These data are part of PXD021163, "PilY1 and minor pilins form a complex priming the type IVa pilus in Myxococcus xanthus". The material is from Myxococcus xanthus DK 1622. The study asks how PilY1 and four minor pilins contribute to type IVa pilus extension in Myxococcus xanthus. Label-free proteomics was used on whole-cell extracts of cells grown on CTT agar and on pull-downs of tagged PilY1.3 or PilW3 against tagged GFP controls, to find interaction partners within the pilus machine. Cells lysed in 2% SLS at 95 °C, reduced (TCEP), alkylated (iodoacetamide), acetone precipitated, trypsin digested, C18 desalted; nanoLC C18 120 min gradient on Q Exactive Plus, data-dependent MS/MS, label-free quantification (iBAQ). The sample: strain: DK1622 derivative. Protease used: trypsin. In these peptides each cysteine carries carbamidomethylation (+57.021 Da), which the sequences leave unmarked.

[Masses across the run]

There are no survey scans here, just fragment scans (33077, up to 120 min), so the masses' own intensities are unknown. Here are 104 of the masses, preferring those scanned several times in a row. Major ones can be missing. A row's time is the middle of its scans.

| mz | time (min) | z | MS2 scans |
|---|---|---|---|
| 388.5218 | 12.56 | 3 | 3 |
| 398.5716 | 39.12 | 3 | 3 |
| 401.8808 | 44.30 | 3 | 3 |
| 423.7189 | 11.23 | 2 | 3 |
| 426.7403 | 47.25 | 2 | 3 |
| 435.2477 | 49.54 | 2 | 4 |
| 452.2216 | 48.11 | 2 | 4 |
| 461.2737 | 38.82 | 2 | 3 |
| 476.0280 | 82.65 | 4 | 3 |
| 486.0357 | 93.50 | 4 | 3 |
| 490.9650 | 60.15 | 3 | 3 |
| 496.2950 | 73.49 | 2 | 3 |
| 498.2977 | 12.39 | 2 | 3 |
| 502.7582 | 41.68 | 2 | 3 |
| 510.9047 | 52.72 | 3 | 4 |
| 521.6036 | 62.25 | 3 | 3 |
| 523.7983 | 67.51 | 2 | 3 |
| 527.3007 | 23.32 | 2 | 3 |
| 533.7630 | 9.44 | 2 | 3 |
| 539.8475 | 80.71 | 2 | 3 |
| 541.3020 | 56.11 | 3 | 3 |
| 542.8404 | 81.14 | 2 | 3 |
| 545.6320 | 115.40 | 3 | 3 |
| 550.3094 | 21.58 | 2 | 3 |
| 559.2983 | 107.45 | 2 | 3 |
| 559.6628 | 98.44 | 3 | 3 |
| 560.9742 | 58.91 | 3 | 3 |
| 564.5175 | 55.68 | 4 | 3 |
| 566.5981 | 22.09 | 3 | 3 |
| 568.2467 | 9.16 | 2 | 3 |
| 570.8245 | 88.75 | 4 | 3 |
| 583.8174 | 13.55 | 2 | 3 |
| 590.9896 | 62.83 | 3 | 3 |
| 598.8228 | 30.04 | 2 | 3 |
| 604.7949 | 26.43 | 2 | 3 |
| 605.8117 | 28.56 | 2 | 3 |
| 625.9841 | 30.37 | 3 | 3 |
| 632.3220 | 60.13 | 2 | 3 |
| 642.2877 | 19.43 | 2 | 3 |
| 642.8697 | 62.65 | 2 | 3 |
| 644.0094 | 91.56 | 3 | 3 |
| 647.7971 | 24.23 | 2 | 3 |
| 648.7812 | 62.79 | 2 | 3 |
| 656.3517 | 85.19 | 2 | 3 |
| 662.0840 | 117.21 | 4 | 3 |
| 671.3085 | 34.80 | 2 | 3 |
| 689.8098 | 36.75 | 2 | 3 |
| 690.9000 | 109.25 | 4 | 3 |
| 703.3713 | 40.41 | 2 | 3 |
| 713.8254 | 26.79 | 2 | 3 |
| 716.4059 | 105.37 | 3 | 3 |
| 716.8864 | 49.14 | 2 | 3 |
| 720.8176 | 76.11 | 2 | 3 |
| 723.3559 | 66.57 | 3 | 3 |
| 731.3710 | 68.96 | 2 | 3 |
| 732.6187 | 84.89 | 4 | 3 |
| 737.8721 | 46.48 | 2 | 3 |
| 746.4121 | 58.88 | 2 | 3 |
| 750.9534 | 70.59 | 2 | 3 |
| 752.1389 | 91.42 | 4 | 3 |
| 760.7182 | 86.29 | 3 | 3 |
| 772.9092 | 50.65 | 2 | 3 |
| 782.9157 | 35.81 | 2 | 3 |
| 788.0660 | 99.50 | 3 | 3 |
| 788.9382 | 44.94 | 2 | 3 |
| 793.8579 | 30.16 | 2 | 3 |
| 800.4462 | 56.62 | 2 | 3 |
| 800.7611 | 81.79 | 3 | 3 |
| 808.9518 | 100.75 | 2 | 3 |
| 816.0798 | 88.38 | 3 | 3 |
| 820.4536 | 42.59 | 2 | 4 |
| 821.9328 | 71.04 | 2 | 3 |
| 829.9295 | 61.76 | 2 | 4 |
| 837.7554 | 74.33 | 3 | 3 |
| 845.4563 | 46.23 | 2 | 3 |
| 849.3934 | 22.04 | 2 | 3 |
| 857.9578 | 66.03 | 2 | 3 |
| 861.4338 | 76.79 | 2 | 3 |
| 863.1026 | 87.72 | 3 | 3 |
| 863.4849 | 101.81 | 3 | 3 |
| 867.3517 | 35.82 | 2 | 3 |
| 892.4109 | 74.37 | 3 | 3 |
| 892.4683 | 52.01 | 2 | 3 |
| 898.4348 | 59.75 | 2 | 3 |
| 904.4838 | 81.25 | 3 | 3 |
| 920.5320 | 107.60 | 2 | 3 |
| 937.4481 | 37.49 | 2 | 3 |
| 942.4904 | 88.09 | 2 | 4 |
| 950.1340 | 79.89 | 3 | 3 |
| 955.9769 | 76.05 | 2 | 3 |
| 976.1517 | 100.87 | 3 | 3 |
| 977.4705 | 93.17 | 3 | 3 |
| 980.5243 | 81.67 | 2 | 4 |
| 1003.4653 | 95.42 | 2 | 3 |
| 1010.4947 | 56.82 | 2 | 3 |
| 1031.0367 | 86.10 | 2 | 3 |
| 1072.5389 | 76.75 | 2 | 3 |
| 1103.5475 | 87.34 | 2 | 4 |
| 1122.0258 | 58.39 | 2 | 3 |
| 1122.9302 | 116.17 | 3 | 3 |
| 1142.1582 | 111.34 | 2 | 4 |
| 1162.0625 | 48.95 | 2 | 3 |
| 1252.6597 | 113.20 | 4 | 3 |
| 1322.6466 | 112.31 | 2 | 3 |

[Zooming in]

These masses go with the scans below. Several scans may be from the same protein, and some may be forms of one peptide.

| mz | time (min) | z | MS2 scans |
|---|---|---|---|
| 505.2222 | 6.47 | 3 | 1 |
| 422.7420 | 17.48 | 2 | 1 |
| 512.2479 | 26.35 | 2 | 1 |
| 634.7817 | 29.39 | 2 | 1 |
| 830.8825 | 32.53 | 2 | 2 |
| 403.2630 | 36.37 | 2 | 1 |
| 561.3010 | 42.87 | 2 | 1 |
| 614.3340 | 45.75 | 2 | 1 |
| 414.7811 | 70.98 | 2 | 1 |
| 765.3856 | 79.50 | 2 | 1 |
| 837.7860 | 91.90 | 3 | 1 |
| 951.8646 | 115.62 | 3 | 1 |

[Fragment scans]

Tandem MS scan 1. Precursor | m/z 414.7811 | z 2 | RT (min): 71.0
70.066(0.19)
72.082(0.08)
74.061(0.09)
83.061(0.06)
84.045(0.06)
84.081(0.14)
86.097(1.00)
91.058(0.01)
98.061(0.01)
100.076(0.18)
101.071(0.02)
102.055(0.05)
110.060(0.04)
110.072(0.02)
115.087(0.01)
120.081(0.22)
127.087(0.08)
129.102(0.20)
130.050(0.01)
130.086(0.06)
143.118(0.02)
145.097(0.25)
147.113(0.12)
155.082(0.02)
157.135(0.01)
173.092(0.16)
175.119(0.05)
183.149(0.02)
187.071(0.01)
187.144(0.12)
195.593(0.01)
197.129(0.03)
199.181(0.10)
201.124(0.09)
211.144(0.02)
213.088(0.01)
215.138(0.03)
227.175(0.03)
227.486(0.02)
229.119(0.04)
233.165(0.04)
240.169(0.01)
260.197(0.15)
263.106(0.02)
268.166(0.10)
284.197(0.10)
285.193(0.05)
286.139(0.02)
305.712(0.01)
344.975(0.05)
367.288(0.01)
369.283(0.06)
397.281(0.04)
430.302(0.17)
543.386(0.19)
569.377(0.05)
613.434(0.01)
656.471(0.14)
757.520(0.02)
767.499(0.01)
Peak assignments: 147.113 y1, 260.197 y2, 430.302 y4, 543.386 y5, 656.471 y6, 757.520 y7, 173.092 b2, 129.102 y1-H2O, 130.086 y1-NH3, 155.082 b2-H2O, 268.166 b3-H2O, 145.097 a2, 187.144 TL-CO internal, 197.129 TL-H2O internal, 199.181 LL-CO internal, 215.138 TL internal, 227.175 LL internal, 284.197 LLG internal, 397.281 LLGI internal, 74.061 imm T, 84.081 imm K-NH3, 86.097 imm L/I
Proposed sequence: ATLLGILK
Match confidence: very high, 99%
From: Uncharacterized protein (MXAN_4912, Q1D2Q4)

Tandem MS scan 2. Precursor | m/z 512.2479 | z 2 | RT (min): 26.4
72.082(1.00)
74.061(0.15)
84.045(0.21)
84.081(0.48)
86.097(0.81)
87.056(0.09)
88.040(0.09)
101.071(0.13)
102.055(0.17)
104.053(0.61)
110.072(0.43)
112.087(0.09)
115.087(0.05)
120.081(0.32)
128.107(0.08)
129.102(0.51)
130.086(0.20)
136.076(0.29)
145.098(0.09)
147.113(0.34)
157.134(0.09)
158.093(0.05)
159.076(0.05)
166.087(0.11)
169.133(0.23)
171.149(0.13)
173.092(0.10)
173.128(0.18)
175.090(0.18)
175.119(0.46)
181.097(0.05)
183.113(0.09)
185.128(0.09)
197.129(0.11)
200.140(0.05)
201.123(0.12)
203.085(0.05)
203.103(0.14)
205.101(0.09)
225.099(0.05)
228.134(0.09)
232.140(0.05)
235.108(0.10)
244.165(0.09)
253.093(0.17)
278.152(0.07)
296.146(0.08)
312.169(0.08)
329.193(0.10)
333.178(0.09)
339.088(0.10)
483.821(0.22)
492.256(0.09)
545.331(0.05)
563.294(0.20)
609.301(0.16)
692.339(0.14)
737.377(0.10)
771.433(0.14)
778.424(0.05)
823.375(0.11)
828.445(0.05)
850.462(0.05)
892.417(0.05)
Peak assignments: 175.119 y1, 232.140 y2, 329.193 y3, 492.256 y4, 563.294 y5, 692.339 y6, 823.375 y7, 201.123 b2, 158.093 y1-NH3, 312.169 y3-NH3, 183.113 b2-H2O, 173.128 a2, 72.082 imm V, 74.061 imm T, 84.045 imm E-H2O, 102.055 imm E, 104.053 imm M, 112.087 imm R-NH3, 136.076 imm Y
Proposed sequence: VTMEAYPGR
Match confidence: very high, 99%
From: Macrolide-specific efflux protein MacA (MXAN_4200, Q1D4P8)

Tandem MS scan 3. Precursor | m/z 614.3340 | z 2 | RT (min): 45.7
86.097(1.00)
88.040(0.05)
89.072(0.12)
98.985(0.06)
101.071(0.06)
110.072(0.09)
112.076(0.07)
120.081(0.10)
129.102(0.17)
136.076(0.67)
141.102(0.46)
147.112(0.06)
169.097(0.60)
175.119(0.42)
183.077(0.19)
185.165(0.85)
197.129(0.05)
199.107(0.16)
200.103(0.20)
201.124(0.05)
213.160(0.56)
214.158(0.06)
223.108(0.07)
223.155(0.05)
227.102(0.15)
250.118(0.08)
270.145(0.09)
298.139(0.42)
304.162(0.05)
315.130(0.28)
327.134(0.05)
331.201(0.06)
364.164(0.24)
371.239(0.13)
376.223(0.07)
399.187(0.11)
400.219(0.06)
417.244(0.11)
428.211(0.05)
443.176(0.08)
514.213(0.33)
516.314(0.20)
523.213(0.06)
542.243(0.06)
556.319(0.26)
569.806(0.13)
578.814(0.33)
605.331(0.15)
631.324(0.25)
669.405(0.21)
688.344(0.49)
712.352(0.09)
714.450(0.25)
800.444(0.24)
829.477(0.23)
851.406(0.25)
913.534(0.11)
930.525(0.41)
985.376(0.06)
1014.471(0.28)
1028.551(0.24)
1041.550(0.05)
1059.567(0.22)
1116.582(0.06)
Peak assignments: 175.119 y1, 371.239 y3, 556.319 y5, 669.405 y6, 800.444 y7, 913.534 y8, 1028.551 y9, 578.814 y10²⁺, 200.103 b2, 315.130 b3, 428.211 b4, 569.806 y10-H2O²⁺, 183.077 b2-NH3, 400.219 a4, 605.331 prec-H2O²⁺, 86.097 imm L/I, 88.040 imm D, 101.071 imm Q
Proposed sequence: AQDLMLGQPVR
Match confidence: high, 90%
From: Uncharacterized protein (MXAN_4912, Q1D2Q4)
Probably co-isolated: IVYYGPGLCGK, charge 2, m/z 613.82; its peaks: 147.112 y1, 213.160 b2, 364.164 y3, 376.223 b3, 631.324 y6, 688.344 y7, 851.406 y8, 1014.471 y9

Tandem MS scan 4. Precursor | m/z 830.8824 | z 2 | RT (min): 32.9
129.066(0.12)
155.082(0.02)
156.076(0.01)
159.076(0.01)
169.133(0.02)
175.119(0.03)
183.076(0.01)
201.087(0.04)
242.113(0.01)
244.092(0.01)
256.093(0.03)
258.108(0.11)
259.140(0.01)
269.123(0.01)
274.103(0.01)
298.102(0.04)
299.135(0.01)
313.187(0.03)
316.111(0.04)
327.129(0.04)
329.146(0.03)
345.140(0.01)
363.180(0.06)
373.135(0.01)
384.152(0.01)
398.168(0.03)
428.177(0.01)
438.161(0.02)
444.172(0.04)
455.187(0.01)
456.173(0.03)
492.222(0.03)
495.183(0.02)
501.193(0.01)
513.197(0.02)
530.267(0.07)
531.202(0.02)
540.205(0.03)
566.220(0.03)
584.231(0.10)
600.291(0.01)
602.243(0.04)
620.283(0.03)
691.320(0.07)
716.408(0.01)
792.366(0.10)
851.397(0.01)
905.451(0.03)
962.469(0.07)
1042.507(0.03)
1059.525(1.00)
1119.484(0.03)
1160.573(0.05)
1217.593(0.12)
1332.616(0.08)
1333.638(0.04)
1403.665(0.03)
Peak assignments: 175.119 y1, 363.180 y3, 492.222 y4, 620.283 y5, 691.320 y6, 792.366 y7, 905.451 y8, 962.469 y9, 1059.525 y10, 530.267 y10²⁺, 1160.573 y11, 1217.593 y12, 1332.616 y13, 1403.665 y14, 129.066 b2, 258.108 b3, 329.146 b4, 444.172 b5, 501.193 b6, 602.243 b7, 1042.507 y10-NH3, 600.291 y12-H2O²⁺, 584.231 b7-H2O, 851.397 b10-H2O, 155.082 PG internal, 159.076 GT internal, 183.076 AE-H2O internal, 201.087 AE internal, 244.092 ADG internal, 256.093 DGT-H2O internal, 274.103 DGT internal, 298.102 EAD-H2O internal, 316.111 EAD internal, 345.140 ADGT internal, 373.135 EADG internal
Proposed sequence: GAEADGTPGLTAQEGMR
Match confidence: very high, 99%
From: Uncharacterized protein (MXAN_4912, Q1D2Q4)

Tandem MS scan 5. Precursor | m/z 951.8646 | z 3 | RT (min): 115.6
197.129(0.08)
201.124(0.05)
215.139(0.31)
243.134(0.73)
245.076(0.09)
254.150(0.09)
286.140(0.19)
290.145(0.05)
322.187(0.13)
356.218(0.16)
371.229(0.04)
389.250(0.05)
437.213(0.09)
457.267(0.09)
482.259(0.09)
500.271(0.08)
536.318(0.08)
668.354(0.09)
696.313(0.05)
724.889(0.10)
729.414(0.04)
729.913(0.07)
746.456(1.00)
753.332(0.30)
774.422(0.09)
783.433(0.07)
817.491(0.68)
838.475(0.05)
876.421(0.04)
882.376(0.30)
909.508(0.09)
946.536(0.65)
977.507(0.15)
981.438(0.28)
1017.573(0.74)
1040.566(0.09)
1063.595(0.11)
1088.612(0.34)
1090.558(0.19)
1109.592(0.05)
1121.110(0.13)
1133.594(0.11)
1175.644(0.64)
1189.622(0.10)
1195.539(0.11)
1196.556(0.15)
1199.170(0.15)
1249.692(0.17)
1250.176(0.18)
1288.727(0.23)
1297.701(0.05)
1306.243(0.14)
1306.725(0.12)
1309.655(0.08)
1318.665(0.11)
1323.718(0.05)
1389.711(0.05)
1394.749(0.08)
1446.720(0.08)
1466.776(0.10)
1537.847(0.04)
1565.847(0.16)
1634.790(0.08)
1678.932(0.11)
Peak assignments: 389.250 y3, 536.318 y4, 746.456 y6, 817.491 y7, 946.536 y8, 1017.573 y9, 1088.612 y10, 1175.644 y11, 1288.727 y12, 1063.595 y20²⁺, 1121.110 y21²⁺, 1199.170 y23²⁺, 1249.692 y24²⁺, 1306.243 y25²⁺, 243.134 b2, 356.218 b3, 457.267 b4, 1040.566 b10, 1466.776 b14, 1565.847 b15, 783.433 b15²⁺, 1678.932 b16, 729.414 y14-NH3²⁺, 1297.701 y25-NH3²⁺, 724.889 b14-H2O²⁺, 774.422 b15-H2O²⁺, 215.139 a2, 201.124 LS internal, 371.229 LTGV internal, 729.913 y14-NH3²⁺ isotope
Proposed sequence: IELTGVDGVRPELSVLSAAEAPLFTLR
Match confidence: very high, 99%
From: Uncharacterized protein (MXAN_4912, Q1D2Q4)

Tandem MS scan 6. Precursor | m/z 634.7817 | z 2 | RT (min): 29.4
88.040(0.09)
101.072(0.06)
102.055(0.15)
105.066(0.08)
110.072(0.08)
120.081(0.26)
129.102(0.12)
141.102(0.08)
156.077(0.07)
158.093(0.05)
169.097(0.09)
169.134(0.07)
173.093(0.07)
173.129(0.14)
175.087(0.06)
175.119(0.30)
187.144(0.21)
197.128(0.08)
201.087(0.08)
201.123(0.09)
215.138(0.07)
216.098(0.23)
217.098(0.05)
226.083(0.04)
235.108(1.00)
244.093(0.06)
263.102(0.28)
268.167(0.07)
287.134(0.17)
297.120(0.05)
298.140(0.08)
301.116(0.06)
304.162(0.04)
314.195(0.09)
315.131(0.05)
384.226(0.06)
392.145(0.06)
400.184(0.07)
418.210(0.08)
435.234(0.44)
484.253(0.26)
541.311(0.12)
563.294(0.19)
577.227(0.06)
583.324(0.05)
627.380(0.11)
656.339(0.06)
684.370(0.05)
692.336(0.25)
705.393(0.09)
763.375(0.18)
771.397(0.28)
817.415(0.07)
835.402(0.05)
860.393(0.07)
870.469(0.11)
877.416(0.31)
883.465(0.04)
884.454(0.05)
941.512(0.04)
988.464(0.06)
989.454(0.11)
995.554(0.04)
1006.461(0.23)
Peak assignments: 175.119 y1, 435.234 y3, 563.294 y4, 692.336 y5, 763.375 y6, 877.416 y7, 1006.461 y8, 263.102 b2, 392.145 b3, 577.227 b5, 158.093 y1-NH3, 418.210 y3-NH3, 860.393 y7-NH3, 88.040 a1, 235.108 a2, 173.093 AE-CO internal, 201.087 AE internal, 216.098 EN-CO internal, 226.083 EN-H2O internal, 244.093 EN internal, 297.120 ENA-H2O internal, 315.131 ENA internal, 101.072 imm Q, 102.055 imm E, 120.081 imm F
Proposed sequence: DFENAEQPYR
Match confidence: very high, 99%
From: Uncharacterized protein (MXAN_4912, Q1D2Q4)
Probably co-isolated: GGVDAVSTVPPDR, charge 2, m/z 635.33; its peaks: 400.184 b5, 484.253 y4, 583.324 y5, 684.370 y6, 771.397 y7, 870.469 y8, 941.512 y9

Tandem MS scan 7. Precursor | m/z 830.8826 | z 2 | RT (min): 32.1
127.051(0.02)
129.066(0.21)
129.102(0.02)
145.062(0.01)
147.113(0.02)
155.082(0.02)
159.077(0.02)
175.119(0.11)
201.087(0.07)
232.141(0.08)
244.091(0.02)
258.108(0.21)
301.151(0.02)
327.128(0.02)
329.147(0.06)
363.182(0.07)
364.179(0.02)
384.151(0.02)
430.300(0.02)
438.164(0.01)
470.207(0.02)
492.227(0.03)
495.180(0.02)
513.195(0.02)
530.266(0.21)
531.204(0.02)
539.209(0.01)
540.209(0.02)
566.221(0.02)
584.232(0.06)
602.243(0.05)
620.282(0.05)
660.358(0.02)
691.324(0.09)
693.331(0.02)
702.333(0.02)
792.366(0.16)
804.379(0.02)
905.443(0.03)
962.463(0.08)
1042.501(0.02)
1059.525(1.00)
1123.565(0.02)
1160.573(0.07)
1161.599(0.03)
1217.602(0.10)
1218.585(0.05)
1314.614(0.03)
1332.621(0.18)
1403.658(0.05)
The same precursor as scan 4. The peaks in common include scan 4's y7, y8, y10, y10²⁺, y11, y12, y13 and y14.
Peak assignments: 175.119 y1, 363.182 y3, 492.227 y4, 620.282 y5, 691.324 y6, 792.366 y7, 905.443 y8, 1059.525 y10, 530.266 y10²⁺, 1160.573 y11, 1217.602 y12, 1332.621 y13, 1403.658 y14, 702.333 y14²⁺, 129.066 b2, 258.108 b3, 329.147 b4, 602.243 b7, 1042.501 y10-NH3, 1314.614 y13-H2O, 693.331 y14-H2O²⁺, 584.232 b7-H2O, 301.151 a4, 155.082 PG internal, 159.077 GT internal, 201.087 AE internal, 244.091 ADG internal
Proposed sequence: GAEADGTPGLTAQEGMR
Match confidence: very high, 99%
From: Uncharacterized protein (MXAN_4912, Q1D2Q4)

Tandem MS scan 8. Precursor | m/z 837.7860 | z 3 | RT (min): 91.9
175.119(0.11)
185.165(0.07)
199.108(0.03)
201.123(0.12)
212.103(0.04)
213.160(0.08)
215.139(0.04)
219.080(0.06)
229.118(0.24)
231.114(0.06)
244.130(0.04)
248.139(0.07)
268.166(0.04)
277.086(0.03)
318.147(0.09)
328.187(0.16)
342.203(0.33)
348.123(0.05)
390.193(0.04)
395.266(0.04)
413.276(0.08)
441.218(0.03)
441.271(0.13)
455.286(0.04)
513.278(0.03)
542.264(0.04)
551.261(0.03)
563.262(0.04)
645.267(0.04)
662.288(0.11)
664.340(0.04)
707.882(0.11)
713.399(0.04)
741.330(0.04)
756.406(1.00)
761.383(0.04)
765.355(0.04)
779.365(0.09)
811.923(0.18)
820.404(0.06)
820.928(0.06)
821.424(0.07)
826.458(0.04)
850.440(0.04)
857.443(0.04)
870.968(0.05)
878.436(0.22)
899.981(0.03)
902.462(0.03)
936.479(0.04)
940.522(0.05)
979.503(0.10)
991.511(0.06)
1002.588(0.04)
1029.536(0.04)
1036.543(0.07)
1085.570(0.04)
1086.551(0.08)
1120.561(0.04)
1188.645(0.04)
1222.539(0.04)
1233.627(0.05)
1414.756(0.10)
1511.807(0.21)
Peak assignments: 175.119 y1, 1002.588 y9, 1414.756 y13, 707.882 y13²⁺, 1511.807 y14, 756.406 y14²⁺, 820.928 y15²⁺, 979.503 y18²⁺, 1085.570 y20²⁺, 229.118 b2, 342.203 b3, 441.271 b4, 811.923 y15-H2O²⁺, 201.123 a2, 413.276 a4, 185.165 LV-CO internal, 213.160 LV internal, 219.080 SM internal, 231.114 MV internal, 318.147 SMV internal, 328.187 DLV internal, 821.424 y15²⁺ isotope
Proposed sequence: LDLVLSMVEPPEGESGKETVLLR
Match confidence: high, 90%
From: Uncharacterized protein (MXAN_4912, Q1D2Q4)

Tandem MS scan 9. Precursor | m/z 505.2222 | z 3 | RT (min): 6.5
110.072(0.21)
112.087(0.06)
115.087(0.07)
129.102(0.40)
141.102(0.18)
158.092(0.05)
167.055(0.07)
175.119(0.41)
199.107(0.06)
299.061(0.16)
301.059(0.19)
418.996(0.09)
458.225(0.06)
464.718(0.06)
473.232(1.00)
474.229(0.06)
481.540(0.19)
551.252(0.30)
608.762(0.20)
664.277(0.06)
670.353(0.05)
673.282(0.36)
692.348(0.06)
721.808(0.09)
Peak assignments: 175.119 y1, 458.225 y7²⁺, 551.252 y9²⁺, 608.762 y10²⁺, 673.282 y11²⁺, 721.808 y12²⁺, 481.540 y12³⁺, 158.092 y1-NH3, 664.277 y11-H2O²⁺, 141.102 a2, 112.087 imm R-NH3
Proposed sequence: APEDGEEREPNDR
Match confidence: very high, 99%
From: Uncharacterized protein (MXAN_4912, Q1D2Q4)

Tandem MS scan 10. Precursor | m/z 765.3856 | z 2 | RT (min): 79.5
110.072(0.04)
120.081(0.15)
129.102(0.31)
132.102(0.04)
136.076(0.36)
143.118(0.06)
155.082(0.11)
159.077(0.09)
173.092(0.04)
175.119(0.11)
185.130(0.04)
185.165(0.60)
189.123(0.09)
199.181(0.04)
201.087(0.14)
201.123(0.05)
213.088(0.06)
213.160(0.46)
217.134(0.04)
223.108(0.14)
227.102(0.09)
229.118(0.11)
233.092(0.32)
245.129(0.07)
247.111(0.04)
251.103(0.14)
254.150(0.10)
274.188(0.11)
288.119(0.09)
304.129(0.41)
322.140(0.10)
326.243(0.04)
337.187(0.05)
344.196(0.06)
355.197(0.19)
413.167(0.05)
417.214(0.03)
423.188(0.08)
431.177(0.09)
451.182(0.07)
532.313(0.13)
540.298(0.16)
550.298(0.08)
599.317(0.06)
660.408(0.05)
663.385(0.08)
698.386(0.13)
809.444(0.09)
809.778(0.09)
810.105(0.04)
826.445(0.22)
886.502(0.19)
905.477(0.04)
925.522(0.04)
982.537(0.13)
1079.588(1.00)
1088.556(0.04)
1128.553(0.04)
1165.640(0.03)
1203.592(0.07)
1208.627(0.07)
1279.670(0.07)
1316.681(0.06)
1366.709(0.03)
Peak assignments: 175.119 y1, 274.188 y2, 550.298 y4, 663.385 y5, 826.445 y6, 925.522 y7, 982.537 y8, 1079.588 y9, 540.298 y9²⁺, 1208.627 y10, 1279.670 y11, 1366.709 y12, 251.103 b2, 322.140 b3, 451.182 b4, 233.092 b2-H2O, 304.129 b3-H2O, 223.108 a2, 423.188 a4, 155.082 PG internal, 159.077 SA internal, 173.092 AE-CO internal, 201.087 AE internal, 201.123 EV-CO internal, 227.102 EP internal, 229.118 EV internal, 254.150 PGV internal, 288.119 SAE internal, 417.214 PGVY internal, 120.081 imm F, 136.076 imm Y
Proposed sequence: YSAEPGVYLFEVR
Match confidence: very high, 99%
From: Uncharacterized protein (MXAN_4912, Q1D2Q4)

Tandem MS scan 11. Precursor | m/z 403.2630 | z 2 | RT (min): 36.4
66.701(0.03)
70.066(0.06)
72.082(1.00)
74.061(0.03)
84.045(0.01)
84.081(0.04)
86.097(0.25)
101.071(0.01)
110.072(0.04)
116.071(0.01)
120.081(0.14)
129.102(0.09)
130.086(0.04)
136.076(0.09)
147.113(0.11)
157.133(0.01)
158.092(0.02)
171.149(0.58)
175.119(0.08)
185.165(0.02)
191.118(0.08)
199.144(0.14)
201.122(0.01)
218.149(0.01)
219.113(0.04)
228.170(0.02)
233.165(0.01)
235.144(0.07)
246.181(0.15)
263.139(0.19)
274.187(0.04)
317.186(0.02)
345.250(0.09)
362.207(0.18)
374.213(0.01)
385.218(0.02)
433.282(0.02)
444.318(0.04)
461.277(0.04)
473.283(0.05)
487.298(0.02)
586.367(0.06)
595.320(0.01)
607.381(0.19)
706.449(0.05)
Peak assignments: 147.113 y1, 246.181 y2, 345.250 y3, 444.318 y4, 607.381 y5, 706.449 y6, 199.144 b2, 362.207 b3, 461.277 b4, 129.102 y1-H2O, 130.086 y1-NH3, 228.170 y2-H2O, 171.149 a2, 433.282 a4, 235.144 VY-CO internal, 263.139 VY internal, 72.082 imm V, 84.081 imm K-NH3, 136.076 imm Y
Proposed sequence: VVYVVVK
Match confidence: very high, 99%
From: Uncharacterized protein (MXAN_4912, Q1D2Q4)

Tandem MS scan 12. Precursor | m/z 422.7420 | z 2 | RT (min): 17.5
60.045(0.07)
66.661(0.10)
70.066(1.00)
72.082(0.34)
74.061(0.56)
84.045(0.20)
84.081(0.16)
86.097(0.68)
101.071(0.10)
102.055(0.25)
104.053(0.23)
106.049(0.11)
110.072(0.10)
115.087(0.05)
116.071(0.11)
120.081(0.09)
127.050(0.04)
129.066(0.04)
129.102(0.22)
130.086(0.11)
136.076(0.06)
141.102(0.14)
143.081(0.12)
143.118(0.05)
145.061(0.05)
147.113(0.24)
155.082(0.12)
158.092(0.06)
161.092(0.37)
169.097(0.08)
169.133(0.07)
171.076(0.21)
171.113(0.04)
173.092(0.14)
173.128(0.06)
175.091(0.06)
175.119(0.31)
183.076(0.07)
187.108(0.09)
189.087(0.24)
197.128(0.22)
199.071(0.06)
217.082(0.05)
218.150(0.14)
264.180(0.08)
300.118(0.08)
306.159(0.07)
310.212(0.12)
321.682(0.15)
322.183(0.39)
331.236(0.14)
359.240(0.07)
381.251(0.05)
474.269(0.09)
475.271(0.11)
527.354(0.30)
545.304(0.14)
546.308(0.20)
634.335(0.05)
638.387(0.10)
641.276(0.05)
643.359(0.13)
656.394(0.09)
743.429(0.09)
Peak assignments: 147.113 y1, 218.150 y2, 331.236 y3, 527.354 y5, 264.180 y5²⁺, 656.394 y6, 743.429 y7, 189.087 b2, 129.102 y1-H2O, 130.086 y1-NH3, 638.387 y6-H2O, 171.076 b2-H2O, 300.118 b3-H2O, 74.061 a1, 161.092 a2, 169.133 PV-CO internal, 197.128 PV internal, 199.071 SE-H2O internal, 217.082 SE internal, 310.212 PVL internal, 381.251 PVLA internal, 60.045 imm S, 70.066 imm P, 72.082 imm V, 84.045 imm E-H2O, 84.081 imm K-NH3, 86.097 imm L/I, 102.055 imm E
Proposed sequence: TSEPVLAK
Match confidence: very high, 99%
From: Uncharacterized protein (MXAN_4912, Q1D2Q4)

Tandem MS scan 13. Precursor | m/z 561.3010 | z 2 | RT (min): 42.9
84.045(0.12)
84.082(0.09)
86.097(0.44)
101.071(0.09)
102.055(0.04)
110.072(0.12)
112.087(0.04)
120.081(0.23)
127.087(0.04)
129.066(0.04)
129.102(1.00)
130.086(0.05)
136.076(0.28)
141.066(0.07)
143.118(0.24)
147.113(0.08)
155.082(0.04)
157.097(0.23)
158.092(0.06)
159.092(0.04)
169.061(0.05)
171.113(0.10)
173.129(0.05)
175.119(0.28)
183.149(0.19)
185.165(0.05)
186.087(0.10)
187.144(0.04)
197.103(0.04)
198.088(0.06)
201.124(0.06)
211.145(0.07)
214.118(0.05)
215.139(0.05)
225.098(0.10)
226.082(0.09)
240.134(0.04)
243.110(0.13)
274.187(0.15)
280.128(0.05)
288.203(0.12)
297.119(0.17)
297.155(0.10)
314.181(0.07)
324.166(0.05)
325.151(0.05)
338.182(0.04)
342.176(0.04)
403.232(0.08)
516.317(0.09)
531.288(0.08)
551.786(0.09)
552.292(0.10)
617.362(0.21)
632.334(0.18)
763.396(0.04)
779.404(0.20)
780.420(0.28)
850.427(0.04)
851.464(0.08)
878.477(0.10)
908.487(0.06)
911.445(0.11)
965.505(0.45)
Peak assignments: 175.119 y1, 274.187 y2, 403.232 y3, 516.317 y4, 617.362 y5, 780.420 y6, 851.464 y7, 908.487 y8, 965.505 y9, 157.097 b2, 214.118 b3, 342.176 b5, 158.092 y1-NH3, 763.396 y6-NH3, 324.166 b5-H2O, 129.102 a2, 314.181 a5, 552.292 prec-H2O²⁺, 101.071 GA-CO internal, 129.066 GA internal, 186.087 GGA internal, 187.144 TL-CO internal, 215.139 TL internal, 84.045 imm E-H2O, 86.097 imm L/I, 102.055 imm E, 112.087 imm R-NH3, 136.076 imm Y
Proposed sequence: GVGGAYTLEVR
Match confidence: very high, 99%
From: Uncharacterized protein (MXAN_4912, Q1D2Q4)

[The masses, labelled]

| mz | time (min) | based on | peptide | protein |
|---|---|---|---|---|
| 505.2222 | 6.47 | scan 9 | APEDGEEREPNDR | Uncharacterized protein (Q1D2Q4) |
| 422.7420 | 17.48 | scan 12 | TSEPVLAK | Uncharacterized protein (Q1D2Q4) |
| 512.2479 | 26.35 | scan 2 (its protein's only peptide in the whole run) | VTMEAYPGR | Macrolide-specific efflux protein MacA (Q1D4P8) (rests on one peptide) |
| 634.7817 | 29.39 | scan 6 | DFENAEQPYR | Uncharacterized protein (Q1D2Q4) |
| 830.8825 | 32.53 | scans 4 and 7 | GAEADGTPGLTAQEGMR | Uncharacterized protein (Q1D2Q4) |
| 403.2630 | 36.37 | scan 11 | VVYVVVK | Uncharacterized protein (Q1D2Q4) |
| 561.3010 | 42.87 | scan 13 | GVGGAYTLEVR | Uncharacterized protein (Q1D2Q4) |
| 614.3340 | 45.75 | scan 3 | AQDLMLGQPVR | Uncharacterized protein (Q1D2Q4) |
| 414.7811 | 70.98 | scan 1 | ATLLGILK | Uncharacterized protein (Q1D2Q4) |
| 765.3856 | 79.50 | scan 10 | YSAEPGVYLFEVR | Uncharacterized protein (Q1D2Q4) |
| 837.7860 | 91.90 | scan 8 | LDLVLSMVEPPEGESGKETVLLR | Uncharacterized protein (Q1D2Q4) |
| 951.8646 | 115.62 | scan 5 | IELTGVDGVRPELSVLSAAEAPLFTLR | Uncharacterized protein (Q1D2Q4) |

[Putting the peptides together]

- Scans 1, 3, 4, 5, 6, 7, 8, 9, 10, 11, 12 and 13: 11 peptides of Uncharacterized protein (MXAN_4912, Q1D2Q4). These scans cover residues 142-152, 155-167, 306-322, 387-413, 433-439, 509-516, 525-547, 586-595, 618-628, 655-662 and 697-709 of its 730 residues.